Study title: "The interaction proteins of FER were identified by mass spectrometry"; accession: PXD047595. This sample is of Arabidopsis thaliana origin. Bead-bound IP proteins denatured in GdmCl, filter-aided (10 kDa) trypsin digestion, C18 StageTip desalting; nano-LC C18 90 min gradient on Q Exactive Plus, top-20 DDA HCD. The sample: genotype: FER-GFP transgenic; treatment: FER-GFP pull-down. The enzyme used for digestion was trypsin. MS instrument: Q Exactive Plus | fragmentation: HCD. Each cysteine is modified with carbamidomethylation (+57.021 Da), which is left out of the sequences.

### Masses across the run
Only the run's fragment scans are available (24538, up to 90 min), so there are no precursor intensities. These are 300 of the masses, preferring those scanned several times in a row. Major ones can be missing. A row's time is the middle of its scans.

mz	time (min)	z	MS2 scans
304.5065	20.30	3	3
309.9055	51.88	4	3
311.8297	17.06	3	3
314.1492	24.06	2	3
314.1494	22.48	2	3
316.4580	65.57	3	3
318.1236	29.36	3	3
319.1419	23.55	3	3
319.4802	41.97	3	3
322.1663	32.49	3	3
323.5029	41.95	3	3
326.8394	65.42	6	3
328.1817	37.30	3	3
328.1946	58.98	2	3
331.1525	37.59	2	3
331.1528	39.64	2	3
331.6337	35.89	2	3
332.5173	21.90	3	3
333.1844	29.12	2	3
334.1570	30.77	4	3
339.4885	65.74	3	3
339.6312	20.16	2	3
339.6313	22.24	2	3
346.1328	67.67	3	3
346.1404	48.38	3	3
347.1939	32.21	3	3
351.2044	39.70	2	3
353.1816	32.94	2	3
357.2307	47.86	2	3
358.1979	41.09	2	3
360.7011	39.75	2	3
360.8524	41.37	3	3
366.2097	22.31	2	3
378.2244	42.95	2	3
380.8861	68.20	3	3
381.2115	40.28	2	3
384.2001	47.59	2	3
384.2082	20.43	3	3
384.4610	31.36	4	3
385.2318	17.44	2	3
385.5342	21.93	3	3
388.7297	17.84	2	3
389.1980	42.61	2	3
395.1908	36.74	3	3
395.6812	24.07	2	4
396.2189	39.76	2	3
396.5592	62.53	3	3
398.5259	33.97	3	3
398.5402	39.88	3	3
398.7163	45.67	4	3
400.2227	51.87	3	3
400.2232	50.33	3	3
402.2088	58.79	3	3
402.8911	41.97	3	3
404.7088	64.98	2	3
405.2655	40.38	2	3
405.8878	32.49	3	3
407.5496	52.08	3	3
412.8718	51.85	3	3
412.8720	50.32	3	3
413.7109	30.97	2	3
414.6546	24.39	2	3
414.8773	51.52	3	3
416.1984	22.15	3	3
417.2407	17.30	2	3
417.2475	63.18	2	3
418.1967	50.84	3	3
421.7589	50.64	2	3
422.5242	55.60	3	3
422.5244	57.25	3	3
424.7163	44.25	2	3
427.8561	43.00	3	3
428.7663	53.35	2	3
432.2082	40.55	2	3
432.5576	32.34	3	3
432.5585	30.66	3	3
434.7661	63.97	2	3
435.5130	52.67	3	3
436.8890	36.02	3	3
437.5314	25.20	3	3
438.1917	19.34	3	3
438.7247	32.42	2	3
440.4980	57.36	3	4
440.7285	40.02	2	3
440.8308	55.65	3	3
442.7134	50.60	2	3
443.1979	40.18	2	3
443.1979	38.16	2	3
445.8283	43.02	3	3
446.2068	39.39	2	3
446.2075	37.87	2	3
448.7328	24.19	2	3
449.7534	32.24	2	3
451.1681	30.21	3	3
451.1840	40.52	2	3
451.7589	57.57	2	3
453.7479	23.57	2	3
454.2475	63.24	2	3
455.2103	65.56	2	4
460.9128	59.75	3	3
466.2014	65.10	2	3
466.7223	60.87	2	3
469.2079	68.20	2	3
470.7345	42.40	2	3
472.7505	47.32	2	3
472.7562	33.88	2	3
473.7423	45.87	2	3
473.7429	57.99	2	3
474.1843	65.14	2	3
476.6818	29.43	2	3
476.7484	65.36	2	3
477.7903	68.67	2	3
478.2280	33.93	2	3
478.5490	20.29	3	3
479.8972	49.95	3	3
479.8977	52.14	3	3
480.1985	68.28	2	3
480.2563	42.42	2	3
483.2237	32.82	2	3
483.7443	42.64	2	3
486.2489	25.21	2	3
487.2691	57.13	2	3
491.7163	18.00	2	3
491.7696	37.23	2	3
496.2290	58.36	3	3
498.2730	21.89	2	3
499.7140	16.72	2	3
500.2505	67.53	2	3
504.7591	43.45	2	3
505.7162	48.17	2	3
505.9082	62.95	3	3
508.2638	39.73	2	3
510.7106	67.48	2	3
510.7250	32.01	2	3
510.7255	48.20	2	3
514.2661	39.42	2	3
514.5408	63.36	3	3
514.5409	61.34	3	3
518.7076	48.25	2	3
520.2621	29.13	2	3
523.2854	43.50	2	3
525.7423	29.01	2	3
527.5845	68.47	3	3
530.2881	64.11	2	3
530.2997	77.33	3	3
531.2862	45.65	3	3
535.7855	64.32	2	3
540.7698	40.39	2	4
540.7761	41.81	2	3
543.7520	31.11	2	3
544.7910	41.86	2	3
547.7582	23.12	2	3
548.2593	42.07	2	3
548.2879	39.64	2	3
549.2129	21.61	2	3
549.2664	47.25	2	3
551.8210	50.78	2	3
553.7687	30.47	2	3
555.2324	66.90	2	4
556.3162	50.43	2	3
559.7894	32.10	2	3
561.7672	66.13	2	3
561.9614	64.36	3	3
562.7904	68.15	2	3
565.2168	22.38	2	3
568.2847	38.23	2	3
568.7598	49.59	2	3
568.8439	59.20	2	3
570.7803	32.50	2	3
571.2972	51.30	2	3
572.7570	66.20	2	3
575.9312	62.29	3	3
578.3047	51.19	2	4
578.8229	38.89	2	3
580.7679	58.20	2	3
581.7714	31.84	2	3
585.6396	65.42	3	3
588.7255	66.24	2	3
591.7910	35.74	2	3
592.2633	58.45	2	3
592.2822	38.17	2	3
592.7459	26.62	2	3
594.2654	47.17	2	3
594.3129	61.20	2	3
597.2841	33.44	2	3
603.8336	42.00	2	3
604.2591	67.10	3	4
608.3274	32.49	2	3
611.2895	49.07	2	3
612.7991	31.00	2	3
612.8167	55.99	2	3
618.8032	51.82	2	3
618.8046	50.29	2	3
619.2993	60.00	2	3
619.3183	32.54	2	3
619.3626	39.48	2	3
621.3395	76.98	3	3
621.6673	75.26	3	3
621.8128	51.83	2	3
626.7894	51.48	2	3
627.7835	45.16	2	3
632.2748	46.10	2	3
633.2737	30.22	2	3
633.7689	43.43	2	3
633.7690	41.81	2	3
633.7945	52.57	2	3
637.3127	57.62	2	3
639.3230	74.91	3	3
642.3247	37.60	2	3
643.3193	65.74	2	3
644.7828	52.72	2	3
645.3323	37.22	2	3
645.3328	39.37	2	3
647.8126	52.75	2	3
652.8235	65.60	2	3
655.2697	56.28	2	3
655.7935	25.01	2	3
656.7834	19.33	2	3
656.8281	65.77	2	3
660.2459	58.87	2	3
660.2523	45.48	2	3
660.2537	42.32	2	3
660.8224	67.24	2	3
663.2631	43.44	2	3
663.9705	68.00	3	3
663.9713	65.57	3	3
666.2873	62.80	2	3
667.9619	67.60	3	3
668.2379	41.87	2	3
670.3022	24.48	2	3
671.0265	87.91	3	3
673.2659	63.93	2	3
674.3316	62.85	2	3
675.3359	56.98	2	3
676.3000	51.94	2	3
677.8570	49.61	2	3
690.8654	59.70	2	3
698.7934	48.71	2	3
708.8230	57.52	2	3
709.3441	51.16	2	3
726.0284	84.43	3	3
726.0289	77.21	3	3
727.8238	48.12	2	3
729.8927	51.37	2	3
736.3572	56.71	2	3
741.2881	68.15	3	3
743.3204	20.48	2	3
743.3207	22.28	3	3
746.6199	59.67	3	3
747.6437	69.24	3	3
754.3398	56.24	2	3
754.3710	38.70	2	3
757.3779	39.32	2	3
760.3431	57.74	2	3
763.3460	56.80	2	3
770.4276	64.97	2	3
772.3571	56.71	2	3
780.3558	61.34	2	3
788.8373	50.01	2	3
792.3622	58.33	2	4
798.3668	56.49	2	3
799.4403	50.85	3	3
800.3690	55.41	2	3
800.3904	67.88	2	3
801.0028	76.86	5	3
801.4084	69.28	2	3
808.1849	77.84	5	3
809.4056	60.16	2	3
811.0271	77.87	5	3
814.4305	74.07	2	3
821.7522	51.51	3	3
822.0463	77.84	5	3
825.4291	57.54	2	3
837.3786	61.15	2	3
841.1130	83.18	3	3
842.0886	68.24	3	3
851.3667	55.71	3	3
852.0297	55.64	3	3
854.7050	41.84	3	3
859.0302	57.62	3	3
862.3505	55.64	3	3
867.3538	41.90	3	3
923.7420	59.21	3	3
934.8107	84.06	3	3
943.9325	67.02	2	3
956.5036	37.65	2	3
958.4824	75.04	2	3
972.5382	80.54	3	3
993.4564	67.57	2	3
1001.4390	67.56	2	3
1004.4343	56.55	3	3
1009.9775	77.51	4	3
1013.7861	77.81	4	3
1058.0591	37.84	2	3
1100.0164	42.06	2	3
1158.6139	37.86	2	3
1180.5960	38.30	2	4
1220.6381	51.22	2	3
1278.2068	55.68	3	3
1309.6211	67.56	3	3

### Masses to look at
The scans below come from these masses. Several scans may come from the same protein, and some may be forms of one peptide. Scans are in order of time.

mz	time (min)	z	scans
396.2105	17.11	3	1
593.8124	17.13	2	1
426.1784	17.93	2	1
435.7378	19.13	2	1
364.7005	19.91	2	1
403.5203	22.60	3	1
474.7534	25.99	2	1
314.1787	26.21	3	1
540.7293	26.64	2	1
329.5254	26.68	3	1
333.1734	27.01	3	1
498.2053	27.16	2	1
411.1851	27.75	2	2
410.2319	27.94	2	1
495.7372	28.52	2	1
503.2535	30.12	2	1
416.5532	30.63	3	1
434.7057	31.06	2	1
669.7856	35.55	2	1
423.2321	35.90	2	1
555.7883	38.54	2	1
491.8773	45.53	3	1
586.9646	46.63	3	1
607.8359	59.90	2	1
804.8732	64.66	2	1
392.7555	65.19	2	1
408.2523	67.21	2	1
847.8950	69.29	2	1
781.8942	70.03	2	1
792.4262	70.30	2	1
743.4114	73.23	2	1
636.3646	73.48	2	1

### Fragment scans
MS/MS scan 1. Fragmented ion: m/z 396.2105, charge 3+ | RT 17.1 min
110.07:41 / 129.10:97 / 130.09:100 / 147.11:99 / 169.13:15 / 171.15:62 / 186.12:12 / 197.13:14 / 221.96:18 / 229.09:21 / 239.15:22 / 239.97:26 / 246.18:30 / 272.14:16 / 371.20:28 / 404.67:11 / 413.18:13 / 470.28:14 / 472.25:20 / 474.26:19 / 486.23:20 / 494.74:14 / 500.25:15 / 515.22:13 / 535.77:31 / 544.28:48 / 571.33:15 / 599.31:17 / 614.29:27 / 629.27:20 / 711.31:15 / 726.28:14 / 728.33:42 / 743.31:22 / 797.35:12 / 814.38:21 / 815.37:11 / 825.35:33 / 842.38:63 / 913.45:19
Matched peaks: 147.11 (y1), 246.18 (y2), 474.26 (y4), 494.74 (y8^2), 544.28 (y9^2), 470.28 (b4), 599.31 (b5), 129.10 (y1-18), 130.09 (y1-17), 486.23 (y8-17^2), 535.77 (y9-17^2), 171.15 (a2), 229.09 (NN internal), 272.14 (RD internal), 371.20 (VRD internal), 500.25 (VRDE internal), 515.22 (RDEN internal)
Possible peptides:
- VVRDENNNVK (0.99)
Source protein: Heat shock 70 kDa protein 6, chloroplastic (HSP70-6, Q9STW6)

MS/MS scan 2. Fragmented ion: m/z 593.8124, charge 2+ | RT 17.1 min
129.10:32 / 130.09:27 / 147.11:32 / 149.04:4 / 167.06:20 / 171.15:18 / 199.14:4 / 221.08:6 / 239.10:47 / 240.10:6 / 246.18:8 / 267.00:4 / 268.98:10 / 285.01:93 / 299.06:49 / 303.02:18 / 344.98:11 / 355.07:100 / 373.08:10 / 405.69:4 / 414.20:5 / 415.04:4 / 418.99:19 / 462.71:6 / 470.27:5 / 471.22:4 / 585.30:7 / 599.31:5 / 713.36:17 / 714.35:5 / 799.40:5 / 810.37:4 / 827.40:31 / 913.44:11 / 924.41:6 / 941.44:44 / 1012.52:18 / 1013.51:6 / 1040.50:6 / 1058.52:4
Same neutral mass as scan 1, in a different charge state and at about the same time. The peaks in common include that scan's b4, b5, y1 and y2.
Matched peaks: 147.11 (y1), 246.18 (y2), 199.14 (b2), 470.27 (b4), 599.31 (b5), 713.36 (b6), 827.40 (b7), 414.20 (b7^2), 941.44 (b8), 471.22 (b8^2), 1040.50 (b9), 129.10 (y1-18), 130.09 (y1-17), 810.37 (b7-17), 405.69 (b7-17^2), 924.41 (b8-17), 462.71 (b8-17^2), 171.15 (a2), 799.40 (a7), 1012.52 (a9), 585.30 (prec-17^2)
Possible peptides:
- VVRDENNNVK (0.99)
Source protein: Heat shock 70 kDa protein 6, chloroplastic (HSP70-6, Q9STW6)

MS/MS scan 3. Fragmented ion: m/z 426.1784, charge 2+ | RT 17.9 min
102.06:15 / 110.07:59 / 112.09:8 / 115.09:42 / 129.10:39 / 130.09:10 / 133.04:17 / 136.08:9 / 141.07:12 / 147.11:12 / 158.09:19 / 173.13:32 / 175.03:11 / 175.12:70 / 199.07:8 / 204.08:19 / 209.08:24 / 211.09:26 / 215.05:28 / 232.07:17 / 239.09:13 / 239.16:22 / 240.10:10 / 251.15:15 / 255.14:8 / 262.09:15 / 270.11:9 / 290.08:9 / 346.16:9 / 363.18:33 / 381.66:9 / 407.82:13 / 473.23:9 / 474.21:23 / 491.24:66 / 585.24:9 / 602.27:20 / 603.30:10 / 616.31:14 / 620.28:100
Matched peaks: 175.12 (y1), 363.18 (y3), 491.24 (y4), 620.28 (y5), 232.07 (b2), 158.09 (y1-17), 346.16 (y3-17), 473.23 (y4-18), 474.21 (y4-17), 602.27 (y5-18), 381.66 (y6-18^2), 204.08 (a2), 262.09 (CE-28 internal), 290.08 (CE internal), 102.06 (imm E), 112.09 (imm R-17), 133.04 (imm C(cam))
Possible peptides:
- ACEQGMR (0.98)
Source protein: Elongation factor Tu, chloroplastic (TUFA, P17745)

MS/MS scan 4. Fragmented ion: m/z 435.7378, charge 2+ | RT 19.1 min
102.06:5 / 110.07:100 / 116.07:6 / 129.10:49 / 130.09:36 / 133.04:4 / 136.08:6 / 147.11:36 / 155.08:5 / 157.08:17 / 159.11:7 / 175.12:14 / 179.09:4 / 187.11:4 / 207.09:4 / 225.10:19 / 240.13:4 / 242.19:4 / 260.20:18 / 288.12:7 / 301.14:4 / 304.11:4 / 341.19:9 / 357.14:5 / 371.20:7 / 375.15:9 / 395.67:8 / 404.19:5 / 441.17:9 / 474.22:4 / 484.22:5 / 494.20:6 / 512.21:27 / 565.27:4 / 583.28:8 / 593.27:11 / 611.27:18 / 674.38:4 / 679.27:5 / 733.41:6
Matched peaks: 147.11 (y1), 260.20 (y2), 733.41 (y7), 225.10 (b2), 441.17 (b4), 512.21 (b5), 611.27 (b6), 129.10 (y1-18), 130.09 (y1-17), 242.19 (y2-18), 207.09 (b2-18), 494.20 (b5-18), 593.27 (b6-18), 484.22 (a5), 583.28 (a6), 288.12 (SEA internal), 304.11 (SSE internal), 375.15 (SSEA internal), 102.06 (imm E), 110.07 (imm H)
Possible peptides:
- HSSEAVLK (0.99)
Source protein: UPF0548 protein At2g17695 (At2g17695, Q8GXB1)

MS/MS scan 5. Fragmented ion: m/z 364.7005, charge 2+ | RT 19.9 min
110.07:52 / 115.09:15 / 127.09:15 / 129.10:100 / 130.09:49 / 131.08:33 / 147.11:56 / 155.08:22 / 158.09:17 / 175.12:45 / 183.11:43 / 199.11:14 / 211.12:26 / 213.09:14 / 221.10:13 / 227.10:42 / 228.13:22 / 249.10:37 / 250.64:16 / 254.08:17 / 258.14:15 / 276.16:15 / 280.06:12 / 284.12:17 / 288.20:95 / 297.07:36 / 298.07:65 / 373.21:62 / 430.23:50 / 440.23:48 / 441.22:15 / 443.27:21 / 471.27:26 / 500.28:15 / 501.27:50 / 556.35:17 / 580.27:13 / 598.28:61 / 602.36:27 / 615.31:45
Matched peaks: 147.11 (y1), 276.16 (y2), 373.21 (y3), 430.23 (y4), 501.27 (y5), 615.31 (y6), 228.13 (b2), 129.10 (y1-18), 130.09 (y1-17), 258.14 (y2-18), 598.28 (y6-17), 284.12 (GPE internal)
Possible peptides:
- LNAGPEK (0.99)
Source protein: ATP synthase subunit gamma, mitochondrial (ATPC, Q96250)

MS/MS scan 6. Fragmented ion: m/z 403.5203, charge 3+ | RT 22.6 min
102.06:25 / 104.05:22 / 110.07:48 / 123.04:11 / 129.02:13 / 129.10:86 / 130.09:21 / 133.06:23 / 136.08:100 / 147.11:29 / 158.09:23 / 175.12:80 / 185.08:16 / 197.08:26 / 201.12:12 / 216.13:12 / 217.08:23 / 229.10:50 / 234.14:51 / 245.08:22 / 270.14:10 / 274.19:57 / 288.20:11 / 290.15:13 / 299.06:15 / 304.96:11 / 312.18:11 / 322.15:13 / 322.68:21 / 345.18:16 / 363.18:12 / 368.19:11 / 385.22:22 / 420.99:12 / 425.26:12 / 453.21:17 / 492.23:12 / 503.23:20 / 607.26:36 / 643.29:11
Matched peaks: 147.11 (y1), 234.14 (y2), 363.18 (y3), 492.23 (y4), 607.26 (y5), 503.23 (b4), 129.10 (y1-18), 130.09 (y1-17), 216.13 (y2-18), 345.18 (y3-18), 102.06 (imm E), 104.05 (imm M)
Possible peptides:
- KMNEVDEESK (0.95)
Source protein: Heat shock 70 kDa protein 6, chloroplastic (HSP70-6, Q9STW6)

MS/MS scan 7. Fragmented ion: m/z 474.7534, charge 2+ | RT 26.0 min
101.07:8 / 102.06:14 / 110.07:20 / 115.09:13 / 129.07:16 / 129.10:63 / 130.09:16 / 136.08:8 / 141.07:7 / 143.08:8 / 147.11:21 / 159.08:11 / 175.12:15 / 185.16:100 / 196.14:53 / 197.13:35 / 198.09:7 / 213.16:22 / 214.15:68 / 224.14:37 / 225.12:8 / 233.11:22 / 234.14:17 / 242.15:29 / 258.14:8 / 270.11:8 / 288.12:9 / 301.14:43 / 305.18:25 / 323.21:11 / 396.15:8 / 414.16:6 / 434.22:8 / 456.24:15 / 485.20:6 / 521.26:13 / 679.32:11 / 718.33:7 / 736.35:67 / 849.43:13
Matched peaks: 147.11 (y1), 234.14 (y2), 305.18 (y3), 434.22 (y4), 521.26 (y5), 679.32 (y7), 736.35 (y8), 849.43 (y9), 213.16 (b2), 129.10 (y1-18), 130.09 (y1-17), 718.33 (y8-18), 185.16 (a2), 258.14 (LGS internal), 270.11 (ASE-18 internal), 288.12 (ASE internal), 102.06 (imm E)
Possible peptides:
- VLGSASEASK (0.99)
Source protein: Probable pectinesterase/pectinesterase inhibitor 17 (PME17, O22149)

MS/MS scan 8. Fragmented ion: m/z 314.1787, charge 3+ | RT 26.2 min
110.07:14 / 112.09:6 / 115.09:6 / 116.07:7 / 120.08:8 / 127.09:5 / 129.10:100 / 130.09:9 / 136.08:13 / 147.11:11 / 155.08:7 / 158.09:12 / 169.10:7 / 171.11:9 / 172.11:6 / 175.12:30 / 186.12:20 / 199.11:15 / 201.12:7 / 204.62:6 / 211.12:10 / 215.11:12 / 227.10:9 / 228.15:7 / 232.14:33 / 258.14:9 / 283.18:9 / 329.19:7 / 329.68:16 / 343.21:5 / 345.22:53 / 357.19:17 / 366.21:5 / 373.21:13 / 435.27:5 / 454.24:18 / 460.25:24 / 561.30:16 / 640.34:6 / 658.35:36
Matched peaks: 175.12 (y1), 232.14 (y2), 345.22 (y3), 460.25 (y4), 561.30 (y5), 658.35 (y6), 329.68 (y6^2), 155.08 (b2), 283.18 (b3), 158.09 (y1-17), 215.11 (y2-17), 640.34 (y6-18), 127.09 (a2), 171.11 (LG internal), 186.12 (GK internal), 199.11 (PT internal), 112.09 (imm R-17)
Possible peptides:
- PGKPTDLGR (0.90)

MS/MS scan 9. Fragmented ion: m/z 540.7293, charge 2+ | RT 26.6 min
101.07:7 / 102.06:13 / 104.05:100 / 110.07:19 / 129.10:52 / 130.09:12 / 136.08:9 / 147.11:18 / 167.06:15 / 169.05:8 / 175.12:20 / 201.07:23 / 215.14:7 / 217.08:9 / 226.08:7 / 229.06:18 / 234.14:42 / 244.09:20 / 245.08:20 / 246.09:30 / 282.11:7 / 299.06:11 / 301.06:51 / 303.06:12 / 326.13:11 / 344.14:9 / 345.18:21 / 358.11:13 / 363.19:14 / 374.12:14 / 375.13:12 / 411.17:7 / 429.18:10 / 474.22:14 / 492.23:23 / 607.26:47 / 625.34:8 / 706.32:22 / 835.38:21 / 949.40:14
Compared with scan 6, the neutral mass is about 128.10 Da lighter. Shared peaks include scan 6's y1, y2, y3, y4 and y5. Moved by the same mass: scan 6's b4 to 375.13 (b3 here).
Matched peaks: 147.11 (y1), 234.14 (y2), 363.19 (y3), 492.23 (y4), 607.26 (y5), 706.32 (y6), 949.40 (y8), 246.09 (b2), 375.13 (b3), 129.10 (y1-18), 130.09 (y1-17), 345.18 (y3-18), 474.22 (y4-18), 229.06 (b2-17), 358.11 (b3-17), 217.08 (ES internal), 226.08 (NE-18 internal), 244.09 (NE internal), 245.08 (DE internal), 326.13 (EVD-18 internal), 344.14 (EVD internal), 374.12 (DEE internal), 102.06 (imm E), 104.05 (imm M)
Possible peptides:
- MNEVDEESK (0.99)
Source protein: Heat shock 70 kDa protein 6, chloroplastic (HSP70-6, Q9STW6)

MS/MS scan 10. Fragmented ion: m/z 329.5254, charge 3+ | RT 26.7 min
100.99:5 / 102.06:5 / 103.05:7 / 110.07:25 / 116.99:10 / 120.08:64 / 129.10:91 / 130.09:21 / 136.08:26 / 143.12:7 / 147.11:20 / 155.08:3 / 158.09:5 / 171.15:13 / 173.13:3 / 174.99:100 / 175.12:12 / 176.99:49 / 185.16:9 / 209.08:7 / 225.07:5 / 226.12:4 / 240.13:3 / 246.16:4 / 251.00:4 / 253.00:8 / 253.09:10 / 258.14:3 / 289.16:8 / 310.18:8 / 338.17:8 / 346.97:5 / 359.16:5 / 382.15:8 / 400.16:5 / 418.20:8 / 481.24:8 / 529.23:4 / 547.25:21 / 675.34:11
Matched peaks: 175.12 (y1), 289.16 (y3), 418.20 (y4), 547.25 (y5), 675.34 (y6), 338.17 (y6^2), 158.09 (y1-17), 529.23 (y5-18), 171.15 (a2), 102.06 (imm E)
Possible peptides:
- VVIKEEGGR (0.90)
Source protein: SOUL heme-binding family protein (SOUL-1, F4IRX7)

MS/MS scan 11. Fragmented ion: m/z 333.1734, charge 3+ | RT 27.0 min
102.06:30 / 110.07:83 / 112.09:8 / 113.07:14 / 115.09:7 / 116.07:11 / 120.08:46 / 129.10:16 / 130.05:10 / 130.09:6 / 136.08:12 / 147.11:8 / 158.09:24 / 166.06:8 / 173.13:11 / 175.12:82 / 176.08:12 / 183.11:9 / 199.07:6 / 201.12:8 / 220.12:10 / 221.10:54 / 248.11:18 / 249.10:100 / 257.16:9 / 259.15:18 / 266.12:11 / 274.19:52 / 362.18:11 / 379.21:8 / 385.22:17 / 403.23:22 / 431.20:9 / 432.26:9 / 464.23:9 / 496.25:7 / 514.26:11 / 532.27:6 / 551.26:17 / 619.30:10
Matched peaks: 175.12 (y1), 274.19 (y2), 403.23 (y3), 532.27 (y4), 619.30 (y5), 266.12 (b2), 379.21 (b3), 158.09 (y1-17), 257.16 (y2-17), 385.22 (y3-18), 514.26 (y4-18), 248.11 (b2-18), 249.10 (b2-17), 362.18 (b3-17), 173.13 (LS-28 internal), 183.11 (LS-18 internal), 201.12 (LS internal), 102.06 (imm E), 110.07 (imm H), 112.09 (imm R-17)
Possible peptides:
- QHLSEEVR (0.99)
Source protein: Large ribosomal subunit protein uL3z (ARP1, P17094)

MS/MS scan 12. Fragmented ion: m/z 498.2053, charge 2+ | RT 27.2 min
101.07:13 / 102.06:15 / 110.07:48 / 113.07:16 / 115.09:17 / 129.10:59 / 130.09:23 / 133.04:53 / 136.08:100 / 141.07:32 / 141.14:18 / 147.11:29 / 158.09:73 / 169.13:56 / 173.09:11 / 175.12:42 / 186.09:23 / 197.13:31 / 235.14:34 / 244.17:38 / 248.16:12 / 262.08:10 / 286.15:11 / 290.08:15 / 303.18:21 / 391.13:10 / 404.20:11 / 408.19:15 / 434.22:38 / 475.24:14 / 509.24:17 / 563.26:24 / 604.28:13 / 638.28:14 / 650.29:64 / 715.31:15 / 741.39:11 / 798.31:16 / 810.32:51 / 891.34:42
Matched peaks: 175.12 (y1), 303.18 (y3), 434.22 (y4), 563.26 (y5), 650.29 (y6), 810.32 (y7), 186.09 (b2), 286.15 (y3-17), 158.09 (a2), 102.06 (imm E), 133.04 (imm C(cam))
Possible peptides:
- NACSEMGAR (0.99)
Source protein: ATP synthase subunit gamma, mitochondrial (ATPC, Q96250)

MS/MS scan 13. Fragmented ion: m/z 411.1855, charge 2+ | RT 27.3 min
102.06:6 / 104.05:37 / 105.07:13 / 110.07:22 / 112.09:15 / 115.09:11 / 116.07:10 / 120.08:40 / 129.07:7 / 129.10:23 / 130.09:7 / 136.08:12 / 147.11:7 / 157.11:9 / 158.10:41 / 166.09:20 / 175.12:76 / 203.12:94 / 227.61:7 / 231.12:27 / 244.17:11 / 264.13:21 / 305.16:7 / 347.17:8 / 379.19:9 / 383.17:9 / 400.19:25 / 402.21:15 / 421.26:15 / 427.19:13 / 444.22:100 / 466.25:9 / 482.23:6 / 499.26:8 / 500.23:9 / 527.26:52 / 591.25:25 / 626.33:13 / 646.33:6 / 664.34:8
Matched peaks: 175.12 (y1), 347.17 (y3), 444.22 (y4), 591.25 (y5), 231.12 (b2), 157.11 (y1-18), 427.19 (y4-17), 527.26 (y5-64), 626.33 (y6-64), 203.12 (a2), 379.19 (prec-64^2), 104.05 (imm M), 112.09 (imm R-17)
Possible peptides:
- MVM[+15.9949]PGDR (0.99)
Source protein: Elongation factor Tu, chloroplastic (TUFA, P17745)

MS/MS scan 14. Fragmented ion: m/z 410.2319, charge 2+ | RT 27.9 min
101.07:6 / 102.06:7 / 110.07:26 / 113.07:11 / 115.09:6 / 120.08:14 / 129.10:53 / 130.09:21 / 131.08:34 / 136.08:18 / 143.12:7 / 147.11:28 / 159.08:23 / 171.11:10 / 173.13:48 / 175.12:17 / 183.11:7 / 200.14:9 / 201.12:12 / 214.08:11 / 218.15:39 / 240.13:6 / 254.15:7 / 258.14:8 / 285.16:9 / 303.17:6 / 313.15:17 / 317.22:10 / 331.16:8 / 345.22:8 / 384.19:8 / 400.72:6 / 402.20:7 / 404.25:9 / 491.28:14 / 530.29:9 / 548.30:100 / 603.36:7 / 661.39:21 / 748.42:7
Matched peaks: 147.11 (y1), 218.15 (y2), 317.22 (y3), 404.25 (y4), 491.28 (y5), 548.30 (y6), 661.39 (y7), 748.42 (y8), 159.08 (b2), 129.10 (y1-18), 130.09 (y1-17), 200.14 (y2-18), 201.12 (y2-17), 530.29 (y6-18), 254.15 (b3-18), 131.08 (a2), 143.12 (IG-28 internal), 171.11 (IG internal), 240.13 (SIG-18 internal), 258.14 (SIG internal), 331.16 (GSSV internal)
Possible peptides:
- ASIGSSVAK (0.99)
Source protein: Elongation factor Tu, chloroplastic (TUFA, P17745)

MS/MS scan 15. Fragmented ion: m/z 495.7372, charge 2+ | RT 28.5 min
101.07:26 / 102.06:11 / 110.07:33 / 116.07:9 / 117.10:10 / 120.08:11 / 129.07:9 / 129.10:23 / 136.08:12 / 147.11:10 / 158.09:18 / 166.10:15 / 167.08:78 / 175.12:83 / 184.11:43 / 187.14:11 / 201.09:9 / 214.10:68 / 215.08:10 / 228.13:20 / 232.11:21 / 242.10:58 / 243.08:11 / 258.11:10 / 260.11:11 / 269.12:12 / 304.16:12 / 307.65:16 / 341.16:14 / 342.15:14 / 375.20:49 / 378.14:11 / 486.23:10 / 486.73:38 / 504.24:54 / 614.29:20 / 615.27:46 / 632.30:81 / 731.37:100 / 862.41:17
Matched peaks: 175.12 (y1), 304.16 (y2), 375.20 (y3), 504.24 (y4), 632.30 (y5), 731.37 (y6), 862.41 (y7), 260.11 (b2), 158.09 (y1-17), 486.23 (y4-18), 614.29 (y5-18), 615.27 (y5-17), 307.65 (y5-18^2), 242.10 (b2-18), 243.08 (b2-17), 341.16 (b3-18), 342.15 (b3-17), 101.07 (a1), 232.11 (a2), 486.73 (prec-18^2), 201.09 (EA internal), 228.13 (VQ internal), 258.11 (QE internal), 102.06 (imm E)
Possible peptides:
- QMVQEAER (0.99)
Source protein: Heat shock 70 kDa protein 6, chloroplastic (HSP70-6, Q9STW6)

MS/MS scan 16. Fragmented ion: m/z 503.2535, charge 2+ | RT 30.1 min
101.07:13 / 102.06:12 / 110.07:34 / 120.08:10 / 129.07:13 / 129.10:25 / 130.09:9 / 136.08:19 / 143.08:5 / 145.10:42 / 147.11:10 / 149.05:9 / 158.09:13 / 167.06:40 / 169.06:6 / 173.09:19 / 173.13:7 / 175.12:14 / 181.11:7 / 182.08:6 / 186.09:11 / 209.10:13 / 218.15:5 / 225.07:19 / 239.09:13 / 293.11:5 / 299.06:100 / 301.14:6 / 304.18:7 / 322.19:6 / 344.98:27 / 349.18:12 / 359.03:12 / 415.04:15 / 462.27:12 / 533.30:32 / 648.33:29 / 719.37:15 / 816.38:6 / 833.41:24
Matched peaks: 175.12 (y1), 349.18 (y3), 462.27 (y4), 533.30 (y5), 648.33 (y6), 719.37 (y7), 833.41 (y8), 173.09 (b2), 158.09 (y1-17), 816.38 (y8-17), 145.10 (a2)
Possible peptides:
- TANADALSSR (0.99)
Source protein: 5-methyltetrahydropteroyltriglutamate--homocysteine methyltransferase 2 (MS2, Q9SRV5)

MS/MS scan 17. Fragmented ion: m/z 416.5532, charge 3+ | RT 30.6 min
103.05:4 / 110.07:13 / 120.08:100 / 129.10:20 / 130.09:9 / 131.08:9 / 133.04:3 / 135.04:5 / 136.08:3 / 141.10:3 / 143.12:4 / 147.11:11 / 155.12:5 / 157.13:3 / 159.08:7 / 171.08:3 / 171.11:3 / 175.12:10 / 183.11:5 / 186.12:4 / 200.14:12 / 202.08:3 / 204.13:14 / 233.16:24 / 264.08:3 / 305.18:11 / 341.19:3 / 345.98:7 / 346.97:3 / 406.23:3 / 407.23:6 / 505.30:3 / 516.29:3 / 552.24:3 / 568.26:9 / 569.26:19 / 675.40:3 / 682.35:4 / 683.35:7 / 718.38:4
Matched peaks: 147.11 (y1), 204.13 (y2), 341.19 (y3), 129.10 (y1-18), 130.09 (y1-17), 186.12 (y2-18), 200.14 (a2), 110.07 (imm H)
Possible peptides:
- NIGTIGHVDHGK (0.45)
- something else (0.55)
Source protein: Elongation factor Tu, chloroplastic (TUFA, P17745), if the peptide is right

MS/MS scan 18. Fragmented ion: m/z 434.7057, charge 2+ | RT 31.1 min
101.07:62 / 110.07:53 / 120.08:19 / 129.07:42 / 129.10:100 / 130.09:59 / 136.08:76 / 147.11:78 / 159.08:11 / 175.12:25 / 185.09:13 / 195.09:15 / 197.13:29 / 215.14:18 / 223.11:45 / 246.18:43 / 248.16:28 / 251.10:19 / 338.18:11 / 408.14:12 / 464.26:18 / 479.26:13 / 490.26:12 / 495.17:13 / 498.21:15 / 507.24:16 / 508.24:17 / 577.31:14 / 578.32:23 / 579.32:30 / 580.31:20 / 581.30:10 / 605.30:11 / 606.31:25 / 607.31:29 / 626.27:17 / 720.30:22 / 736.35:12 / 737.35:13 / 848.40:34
Matched peaks: 147.11 (y1), 246.18 (y2), 490.26 (y4), 129.07 (b2), 129.10 (y1-18), 130.09 (y1-17), 101.07 (a2), 408.14 (YED internal), 495.17 (SYED internal), 136.08 (imm Y)
Possible peptides:
- GASYEDVK (0.95)
Source protein: Glyceraldehyde-3-phosphate dehydrogenase GAPCP1, chloroplastic (GAPCP1, Q9SAJ6)

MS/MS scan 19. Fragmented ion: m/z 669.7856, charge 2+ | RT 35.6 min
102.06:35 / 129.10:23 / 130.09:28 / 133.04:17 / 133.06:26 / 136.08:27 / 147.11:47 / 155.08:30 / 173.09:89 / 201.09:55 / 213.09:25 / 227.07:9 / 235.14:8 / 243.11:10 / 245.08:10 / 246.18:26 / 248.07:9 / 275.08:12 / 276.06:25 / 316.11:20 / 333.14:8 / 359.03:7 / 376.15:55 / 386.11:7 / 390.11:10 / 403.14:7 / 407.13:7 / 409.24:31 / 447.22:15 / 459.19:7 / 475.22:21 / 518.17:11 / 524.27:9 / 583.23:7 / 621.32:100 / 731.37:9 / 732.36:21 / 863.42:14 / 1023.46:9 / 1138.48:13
Matched peaks: 147.11 (y1), 246.18 (y2), 409.24 (y3), 524.27 (y4), 621.32 (y5), 863.42 (y7), 1023.46 (y8), 1138.48 (y9), 201.09 (b2), 316.11 (b3), 129.10 (y1-18), 130.09 (y1-17), 731.37 (y6-18), 732.36 (y6-17), 173.09 (a2), 213.09 (PD internal), 227.07 (ED-18 internal), 243.11 (NQ internal), 245.08 (ED internal), 248.07 (DC-28 internal), 275.08 (CN internal), 276.06 (DC internal), 376.15 (PDY internal), 390.11 (DCN internal), 403.14 (CNQ internal), 475.22 (PDYV internal), 518.17 (DCNQ internal), 102.06 (imm E), 133.04 (imm C(cam)), 136.08 (imm Y)
Possible peptides:
- AEDCNQPDYVK (0.99)
Source protein: Small ribosomal subunit protein eS12z (RPS12A, Q9S9P1) (or a close relative)

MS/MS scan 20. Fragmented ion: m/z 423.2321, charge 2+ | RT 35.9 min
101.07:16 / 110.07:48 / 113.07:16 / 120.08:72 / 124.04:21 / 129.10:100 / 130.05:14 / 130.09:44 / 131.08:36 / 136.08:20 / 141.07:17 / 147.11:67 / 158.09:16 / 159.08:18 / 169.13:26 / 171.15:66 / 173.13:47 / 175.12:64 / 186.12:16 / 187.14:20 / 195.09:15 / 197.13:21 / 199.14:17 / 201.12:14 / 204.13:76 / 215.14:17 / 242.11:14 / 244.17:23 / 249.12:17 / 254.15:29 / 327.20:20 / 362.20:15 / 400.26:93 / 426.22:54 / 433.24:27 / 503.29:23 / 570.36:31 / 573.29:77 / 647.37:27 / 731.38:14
Matched peaks: 147.11 (y1), 204.13 (y2), 400.26 (y4), 570.36 (y6), 129.10 (y1-18), 130.09 (y1-17), 186.12 (y2-18), 101.07 (a2), 254.15 (PVG internal)
Possible peptides:
- AGM[+15.9949]GLPVGK (0.99)
Source protein: NADH dehydrogenase [ubiquinone] 1 beta subcomplex subunit 8, mitochondrial (At5g47570, Q9FGK0)

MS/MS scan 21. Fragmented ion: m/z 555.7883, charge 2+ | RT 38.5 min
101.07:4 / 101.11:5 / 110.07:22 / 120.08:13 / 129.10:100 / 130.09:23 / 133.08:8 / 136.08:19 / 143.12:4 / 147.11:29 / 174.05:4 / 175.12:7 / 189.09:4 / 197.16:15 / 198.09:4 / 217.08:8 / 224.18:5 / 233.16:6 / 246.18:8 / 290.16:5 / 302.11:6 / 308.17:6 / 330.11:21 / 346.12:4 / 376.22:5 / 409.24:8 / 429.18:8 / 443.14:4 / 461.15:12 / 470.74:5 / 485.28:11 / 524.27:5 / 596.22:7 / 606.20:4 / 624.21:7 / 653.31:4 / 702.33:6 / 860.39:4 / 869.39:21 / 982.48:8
Matched peaks: 147.11 (y1), 246.18 (y2), 409.24 (y3), 524.27 (y4), 653.31 (y5), 869.39 (y7), 982.48 (y8), 702.33 (b6), 129.10 (y1-18), 130.09 (y1-17), 224.18 (b2-18), 101.11 (a1), 346.12 (SEE internal), 461.15 (SEED internal), 136.08 (imm Y)
Possible peptides:
- KISEEDYVK (0.99)
Source protein: 5-methyltetrahydropteroyltriglutamate--homocysteine methyltransferase 2 (MS2, Q9SRV5)

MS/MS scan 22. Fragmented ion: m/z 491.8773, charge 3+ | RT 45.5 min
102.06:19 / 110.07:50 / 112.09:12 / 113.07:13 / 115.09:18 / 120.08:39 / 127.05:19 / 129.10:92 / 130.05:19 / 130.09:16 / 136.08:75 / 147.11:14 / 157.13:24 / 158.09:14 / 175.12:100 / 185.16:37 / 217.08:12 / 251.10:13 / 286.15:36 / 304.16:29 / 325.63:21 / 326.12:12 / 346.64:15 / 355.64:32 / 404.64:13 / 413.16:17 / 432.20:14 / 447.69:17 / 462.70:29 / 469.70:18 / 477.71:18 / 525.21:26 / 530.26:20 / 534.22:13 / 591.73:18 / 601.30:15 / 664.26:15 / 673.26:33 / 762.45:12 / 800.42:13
Matched peaks: 175.12 (y1), 304.16 (y2), 530.26 (y4), 601.30 (y5), 413.16 (y7^2), 469.70 (y8^2), 534.22 (y9^2), 591.73 (y10^2), 673.26 (y11^2), 158.09 (y1-17), 286.15 (y2-18), 404.64 (y7-17^2), 525.21 (y9-18^2), 664.26 (y11-18^2), 102.06 (imm E), 112.09 (imm R-17), 136.08 (imm Y)
Possible peptides:
- KYDEIDAAPEER with a calcium ion in place of two protons (+37.947 Da); the site is not settled (0.90)
Source protein: Elongation factor Tu, chloroplastic (TUFA, P17745)

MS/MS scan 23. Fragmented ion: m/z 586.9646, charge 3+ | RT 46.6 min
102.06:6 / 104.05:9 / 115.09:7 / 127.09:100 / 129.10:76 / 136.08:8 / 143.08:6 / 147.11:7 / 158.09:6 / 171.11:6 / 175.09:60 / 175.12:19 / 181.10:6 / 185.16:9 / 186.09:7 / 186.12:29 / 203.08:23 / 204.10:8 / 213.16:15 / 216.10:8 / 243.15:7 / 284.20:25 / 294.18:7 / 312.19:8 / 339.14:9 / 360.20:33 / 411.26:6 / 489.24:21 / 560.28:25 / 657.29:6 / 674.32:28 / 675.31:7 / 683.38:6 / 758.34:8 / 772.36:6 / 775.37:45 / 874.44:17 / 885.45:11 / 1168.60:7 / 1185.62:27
Matched peaks: 175.12 (y1), 360.20 (y3), 489.24 (y4), 560.28 (y5), 674.32 (y6), 775.37 (y7), 874.44 (y8), 1185.62 (y11), 203.08 (b2), 772.36 (b8), 885.45 (b9), 158.09 (y1-17), 758.34 (y7-17), 1168.60 (y11-17), 175.09 (a2), 185.16 (IV-28 internal), 186.09 (NA internal), 186.12 (GK internal), 213.16 (IV internal), 216.10 (TN internal), 243.15 (GGK internal), 294.18 (PTI-18 internal), 312.19 (PTI internal), 411.26 (PTIV internal), 102.06 (imm E), 104.05 (imm M)
Possible peptides:
- AMEGGKPTIVTNAEGQR (0.99)
Source protein: Heat shock 70 kDa protein 6, chloroplastic (HSP70-6, Q9STW6) (or a close relative)

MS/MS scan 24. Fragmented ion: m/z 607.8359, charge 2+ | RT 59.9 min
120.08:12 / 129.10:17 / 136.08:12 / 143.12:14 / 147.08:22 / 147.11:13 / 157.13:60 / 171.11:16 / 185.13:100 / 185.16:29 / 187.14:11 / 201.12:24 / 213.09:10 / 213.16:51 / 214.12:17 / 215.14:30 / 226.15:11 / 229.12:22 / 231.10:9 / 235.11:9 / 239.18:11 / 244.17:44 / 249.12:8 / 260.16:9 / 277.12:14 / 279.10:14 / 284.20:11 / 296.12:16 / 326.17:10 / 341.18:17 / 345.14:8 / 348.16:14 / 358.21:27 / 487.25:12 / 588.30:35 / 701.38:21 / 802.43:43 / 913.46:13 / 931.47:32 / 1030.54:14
Matched peaks: 147.11 (y1), 244.17 (y2), 358.21 (y3), 487.25 (y4), 588.30 (y5), 701.38 (y6), 802.43 (y7), 931.47 (y8), 1030.54 (y9), 185.13 (b2), 284.20 (b3), 129.10 (y1-18), 226.15 (y2-18), 341.18 (y3-17), 913.46 (y8-18), 157.13 (a2), 143.12 (AV-28 internal), 171.11 (AV internal), 187.14 (TL-28 internal), 201.12 (VE-28 internal), 213.09 (ET-18 internal), 215.14 (TL internal), 229.12 (VE internal), 231.10 (ET internal), 345.14 (TEN internal)
Possible peptides:
- LAVETLTENPK (0.99)
Source protein: Elongation factor Tu, chloroplastic (TUFA, P17745)

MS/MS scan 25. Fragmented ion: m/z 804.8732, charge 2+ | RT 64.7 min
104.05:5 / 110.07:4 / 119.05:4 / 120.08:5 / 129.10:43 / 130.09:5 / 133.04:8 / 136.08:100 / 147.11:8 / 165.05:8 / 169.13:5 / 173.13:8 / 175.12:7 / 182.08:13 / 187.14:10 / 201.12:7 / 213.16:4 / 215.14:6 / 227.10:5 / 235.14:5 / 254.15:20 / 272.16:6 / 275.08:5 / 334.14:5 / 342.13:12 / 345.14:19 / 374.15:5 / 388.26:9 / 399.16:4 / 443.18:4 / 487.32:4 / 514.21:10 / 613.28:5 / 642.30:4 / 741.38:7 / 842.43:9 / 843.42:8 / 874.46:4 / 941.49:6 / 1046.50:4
Matched peaks: 147.11 (y1), 388.26 (y4), 487.32 (y5), 874.46 (y9), 1046.50 (y11), 272.16 (b3), 129.10 (y1-18), 130.09 (y1-17), 254.15 (b3-18), 104.05 (imm M), 133.04 (imm C(cam))
Possible peptides:
- GTLMCGDGTNDVGALK (0.90)
Source protein: Probable manganese-transporting ATPase PDR2 (PDR2, Q9LT02)

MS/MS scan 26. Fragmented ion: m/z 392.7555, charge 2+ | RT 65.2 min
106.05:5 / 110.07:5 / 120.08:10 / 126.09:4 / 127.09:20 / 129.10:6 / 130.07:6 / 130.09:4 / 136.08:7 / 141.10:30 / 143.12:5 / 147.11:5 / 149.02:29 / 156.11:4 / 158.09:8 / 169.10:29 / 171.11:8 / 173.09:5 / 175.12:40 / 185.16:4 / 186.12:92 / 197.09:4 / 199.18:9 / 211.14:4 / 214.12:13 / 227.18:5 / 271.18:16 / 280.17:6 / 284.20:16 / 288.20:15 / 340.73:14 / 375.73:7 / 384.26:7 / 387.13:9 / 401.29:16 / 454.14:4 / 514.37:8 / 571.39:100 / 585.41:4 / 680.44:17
Matched peaks: 175.12 (y1), 288.20 (y2), 401.29 (y3), 514.37 (y4), 571.39 (y5), 214.12 (b2), 158.09 (y1-17), 271.18 (y2-17), 384.26 (y3-17), 197.09 (b2-17), 186.12 (a2), 143.12 (GL-28 internal), 171.11 (GL internal), 199.18 (LL-28 internal), 227.18 (LL internal), 284.20 (GLL internal)
Possible peptides:
- NVGLLLR (0.99)
Source protein: Elongation factor Tu, chloroplastic (TUFA, P17745)

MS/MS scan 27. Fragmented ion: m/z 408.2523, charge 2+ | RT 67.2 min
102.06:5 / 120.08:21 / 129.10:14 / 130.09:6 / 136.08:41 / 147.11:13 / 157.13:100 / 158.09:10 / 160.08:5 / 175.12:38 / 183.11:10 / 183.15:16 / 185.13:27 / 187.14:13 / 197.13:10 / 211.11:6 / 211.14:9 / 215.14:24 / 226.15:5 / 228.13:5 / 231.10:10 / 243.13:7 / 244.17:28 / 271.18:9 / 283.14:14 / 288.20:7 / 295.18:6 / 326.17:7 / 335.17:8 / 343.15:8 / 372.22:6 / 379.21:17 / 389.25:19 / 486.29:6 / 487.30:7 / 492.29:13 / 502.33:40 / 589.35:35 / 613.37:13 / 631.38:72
Matched peaks: 175.12 (y1), 288.20 (y2), 389.25 (y3), 502.33 (y4), 631.38 (y5), 185.13 (b2), 158.09 (y1-17), 271.18 (y2-17), 372.22 (y3-17), 613.37 (y5-18), 157.13 (a2), 187.14 (LT-28 internal), 197.13 (LT-18 internal), 215.14 (LT internal), 243.13 (LE internal), 102.06 (imm E)
Possible peptides:
- ALELTLR (0.99)
Source protein: Small ribosomal subunit protein eS12z (RPS12A, Q9S9P1)

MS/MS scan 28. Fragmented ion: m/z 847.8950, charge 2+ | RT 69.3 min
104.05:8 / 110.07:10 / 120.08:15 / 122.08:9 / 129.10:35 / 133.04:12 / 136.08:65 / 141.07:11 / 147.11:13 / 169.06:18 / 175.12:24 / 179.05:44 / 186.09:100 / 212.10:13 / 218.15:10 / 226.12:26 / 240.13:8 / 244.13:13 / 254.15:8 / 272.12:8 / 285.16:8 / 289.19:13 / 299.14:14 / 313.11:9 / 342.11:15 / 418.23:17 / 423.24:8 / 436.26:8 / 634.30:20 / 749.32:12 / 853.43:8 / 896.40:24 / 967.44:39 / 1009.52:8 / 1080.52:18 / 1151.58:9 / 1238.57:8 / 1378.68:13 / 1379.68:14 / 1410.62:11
Matched peaks: 147.11 (y1), 218.15 (y2), 289.19 (y3), 418.23 (y4), 634.30 (y6), 896.40 (y8), 967.44 (y9), 1080.52 (y10), 186.09 (b2), 285.16 (b3), 129.10 (y1-18), 169.06 (b2-17), 272.12 (VGD internal), 120.08 (imm F)
Possible peptides:
- ANVGDSALAFDSEEAAK (0.99)
Source protein: NADH dehydrogenase [ubiquinone] iron-sulfur protein 4, mitochondrial (FRO1, Q9FJW4)

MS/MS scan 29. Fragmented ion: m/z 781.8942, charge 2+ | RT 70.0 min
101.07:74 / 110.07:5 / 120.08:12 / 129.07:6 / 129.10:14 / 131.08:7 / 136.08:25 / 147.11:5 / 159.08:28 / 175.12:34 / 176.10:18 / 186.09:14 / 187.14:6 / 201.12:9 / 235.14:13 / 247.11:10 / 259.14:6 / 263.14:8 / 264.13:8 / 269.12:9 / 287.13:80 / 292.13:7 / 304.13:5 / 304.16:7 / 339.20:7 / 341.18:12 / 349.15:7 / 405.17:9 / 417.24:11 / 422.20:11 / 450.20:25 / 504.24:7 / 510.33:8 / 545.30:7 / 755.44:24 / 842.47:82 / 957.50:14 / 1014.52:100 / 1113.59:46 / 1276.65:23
Matched peaks: 175.12 (y1), 304.16 (y2), 417.24 (y3), 545.30 (y4), 755.44 (y6), 842.47 (y7), 957.50 (y8), 1014.52 (y9), 1113.59 (y10), 1276.65 (y11), 159.08 (b2), 287.13 (b3), 450.20 (b4), 269.12 (b3-18), 131.08 (a2), 259.14 (a3), 422.20 (a4), 186.09 (GQ internal), 235.14 (YV-28 internal), 263.14 (YV internal), 264.13 (QY-28 internal), 292.13 (QY internal), 339.20 (PLQ internal), 349.15 (GQY internal), 101.07 (imm Q), 136.08 (imm Y)
Possible peptides:
- TGQYVGDSPLQLER (0.99)
Source protein: Tubulin beta-4 chain (TUBB4, P24636)

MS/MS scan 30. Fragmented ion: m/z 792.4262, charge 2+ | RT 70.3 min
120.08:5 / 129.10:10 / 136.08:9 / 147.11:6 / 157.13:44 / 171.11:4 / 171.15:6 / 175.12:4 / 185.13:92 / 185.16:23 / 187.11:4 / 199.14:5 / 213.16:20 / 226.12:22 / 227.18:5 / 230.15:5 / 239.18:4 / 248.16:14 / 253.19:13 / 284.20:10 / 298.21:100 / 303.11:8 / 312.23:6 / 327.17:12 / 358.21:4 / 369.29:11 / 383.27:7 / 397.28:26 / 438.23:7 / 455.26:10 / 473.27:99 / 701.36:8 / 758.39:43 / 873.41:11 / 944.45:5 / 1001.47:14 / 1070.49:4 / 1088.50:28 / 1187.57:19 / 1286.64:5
Matched peaks: 147.11 (y1), 248.16 (y2), 473.27 (y4), 701.36 (y6), 758.39 (y7), 873.41 (y8), 944.45 (y9), 1001.47 (y10), 1088.50 (y11), 1187.57 (y12), 1286.64 (y13), 185.13 (b2), 298.21 (b3), 397.28 (b4), 129.10 (y1-18), 230.15 (y2-18), 358.21 (y3-18), 455.26 (y4-18), 1070.49 (y11-18), 157.13 (a2), 369.29 (a4), 171.15 (VV-28 internal), 185.16 (LV-28 internal), 187.11 (VS internal), 199.14 (VV internal), 213.16 (LV internal), 226.12 (PQ internal), 227.18 (IL internal), 312.23 (LVV internal), 327.17 (PQT internal)
Possible peptides:
- AILVVSGADGPMPQTK (0.99)
Source protein: Elongation factor Tu, chloroplastic (TUFA, P17745)

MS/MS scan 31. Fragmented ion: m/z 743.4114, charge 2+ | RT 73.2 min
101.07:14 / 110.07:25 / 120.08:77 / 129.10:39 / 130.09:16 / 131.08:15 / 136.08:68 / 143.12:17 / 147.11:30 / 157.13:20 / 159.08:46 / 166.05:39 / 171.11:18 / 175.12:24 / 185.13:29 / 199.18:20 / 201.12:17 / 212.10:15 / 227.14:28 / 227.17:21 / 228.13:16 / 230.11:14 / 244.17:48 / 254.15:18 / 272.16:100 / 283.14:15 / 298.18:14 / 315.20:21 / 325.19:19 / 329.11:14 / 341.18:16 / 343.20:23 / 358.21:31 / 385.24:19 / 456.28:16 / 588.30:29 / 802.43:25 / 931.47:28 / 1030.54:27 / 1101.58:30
Relative to scan 24, this peptide measures about 271.15 Da heavier. The peaks in common include scan 24's y1, y2, y3, y5, y7, y8 and y9. Shifted by that mass: that scan's b2 to 456.28 (b5 here).
Matched peaks: 147.11 (y1), 244.17 (y2), 358.21 (y3), 588.30 (y5), 802.43 (y7), 931.47 (y8), 1030.54 (y9), 1101.58 (y10), 159.08 (b2), 272.16 (b3), 385.24 (b4), 456.28 (b5), 129.10 (y1-18), 130.09 (y1-17), 227.14 (y2-17), 341.18 (y3-17), 254.15 (b3-18), 131.08 (a2), 143.12 (AV-28 internal), 157.13 (AL-28 internal), 171.11 (AV internal), 185.13 (AL internal), 199.18 (LL-28 internal), 212.10 (NP internal), 227.17 (LL internal)
Possible peptides:
- SALLAVETLTENPK (0.99)
Source protein: Elongation factor Tu, chloroplastic (TUFA, P17745)

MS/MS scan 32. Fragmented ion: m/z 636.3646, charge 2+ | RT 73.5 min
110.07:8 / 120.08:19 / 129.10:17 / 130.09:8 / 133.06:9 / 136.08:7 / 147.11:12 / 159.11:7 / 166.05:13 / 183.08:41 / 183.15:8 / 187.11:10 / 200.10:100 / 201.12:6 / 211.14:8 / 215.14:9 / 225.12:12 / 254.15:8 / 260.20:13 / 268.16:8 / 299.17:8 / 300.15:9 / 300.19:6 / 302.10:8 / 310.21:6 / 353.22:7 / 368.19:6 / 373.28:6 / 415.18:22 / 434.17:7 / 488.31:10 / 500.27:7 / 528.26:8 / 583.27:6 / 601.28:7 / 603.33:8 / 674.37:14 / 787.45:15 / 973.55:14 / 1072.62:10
Matched peaks: 147.11 (y1), 260.20 (y2), 373.28 (y3), 488.31 (y4), 603.33 (y5), 674.37 (y6), 787.45 (y7), 973.55 (y9), 1072.62 (y10), 200.10 (b2), 299.17 (b3), 129.10 (y1-18), 130.09 (y1-17), 183.08 (b2-17), 368.19 (b4-18), 159.11 (VS-28 internal), 187.11 (VS internal), 300.15 (LAD internal), 300.19 (SVL internal), 302.10 (ADD internal), 415.18 (LADD internal)
Possible peptides:
- AQVSVLADDILK (0.99)
Source protein: ATP synthase subunit gamma, mitochondrial (ATPC, Q96250)

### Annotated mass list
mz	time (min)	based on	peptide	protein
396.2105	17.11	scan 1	VVRDENNNVK	HSP70-6
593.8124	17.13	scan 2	VVRDENNNVK	HSP70-6
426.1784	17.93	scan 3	ACEQGMR	TUFA
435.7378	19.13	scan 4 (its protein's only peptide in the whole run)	HSSEAVLK	At2g17695 (rests on one peptide)
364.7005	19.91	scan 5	LNAGPEK	ATPC
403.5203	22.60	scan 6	KMNEVDEESK	HSP70-6
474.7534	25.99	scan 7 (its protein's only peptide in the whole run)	VLGSASEASK	PME17 (rests on one peptide)
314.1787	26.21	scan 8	PGKPTDLGR	-
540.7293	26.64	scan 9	MNEVDEESK	HSP70-6
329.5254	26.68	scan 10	VVIKEEGGR	SOUL-1
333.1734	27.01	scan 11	QHLSEEVR	ARP1
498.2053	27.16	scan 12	NACSEMGAR	ATPC
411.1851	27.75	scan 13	MVM[+15.9949]PGDR	TUFA
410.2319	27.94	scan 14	ASIGSSVAK	TUFA
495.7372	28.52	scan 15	QMVQEAER	HSP70-6
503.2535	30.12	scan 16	TANADALSSR	MS2
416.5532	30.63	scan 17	NIGTIGHVDHGK (only a guess)	TUFA, if the peptide is right
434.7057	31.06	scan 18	GASYEDVK	GAPCP1
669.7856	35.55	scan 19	AEDCNQPDYVK	RPS12A (or a close relative)
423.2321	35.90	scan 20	AGM[+15.9949]GLPVGK	At5g47570
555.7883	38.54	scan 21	KISEEDYVK	MS2
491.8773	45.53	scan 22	KYDEIDAAPEER, carrying a calcium ion in place of two protons (+37.947 Da) at an undetermined site	TUFA
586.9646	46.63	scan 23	AMEGGKPTIVTNAEGQR	HSP70-6 (or a close relative)
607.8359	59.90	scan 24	LAVETLTENPK	TUFA
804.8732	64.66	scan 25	GTLMCGDGTNDVGALK	PDR2
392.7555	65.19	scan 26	NVGLLLR	TUFA
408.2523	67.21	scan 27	ALELTLR	RPS12A
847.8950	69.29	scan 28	ANVGDSALAFDSEEAAK	FRO1
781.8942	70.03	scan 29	TGQYVGDSPLQLER	TUBB4
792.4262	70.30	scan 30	AILVVSGADGPMPQTK	TUFA
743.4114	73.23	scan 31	SALLAVETLTENPK	TUFA
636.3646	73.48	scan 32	AQVSVLADDILK	ATPC

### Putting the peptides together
- Scans 1, 2, 6, 9, 15 and 23: 5 peptides of Heat shock 70 kDa protein 6, chloroplastic (HSP70-6, Q9STW6). These scans cover residues 94-110, 152-161, 167-176 and 585-592 of its 718 residues. 1 of the peptides could also come from a close relative.
- Scans 3, 13, 14, 22, 24, 26, 30 and 31: 8 peptides of Elongation factor Tu, chloroplastic (TUFA, P17745). These scans cover residues 104-124, 169-184, 241-254, 351-357, 432-438 and 450-456 of its 476 residues. Scan 17 may belong here too.
- Scans 5, 12 and 32: 3 peptides of ATP synthase subunit gamma, mitochondrial (ATPC, Q96250). These scans cover residues 134-140, 178-189 and 269-277 of its 325 residues.
- Scans 16 and 21: 2 peptides of 5-methyltetrahydropteroyltriglutamate--homocysteine methyltransferase 2 (MS2, Q9SRV5). These scans cover residues 378-387 and 457-465 of its 765 residues.
- Scans 19 and 27: 2 peptides of Small ribosomal subunit protein eS12z (RPS12A, Q9S9P1). These scans cover residues 30-36 and 66-76 of its 144 residues. 1 of the peptides could also come from a close relative.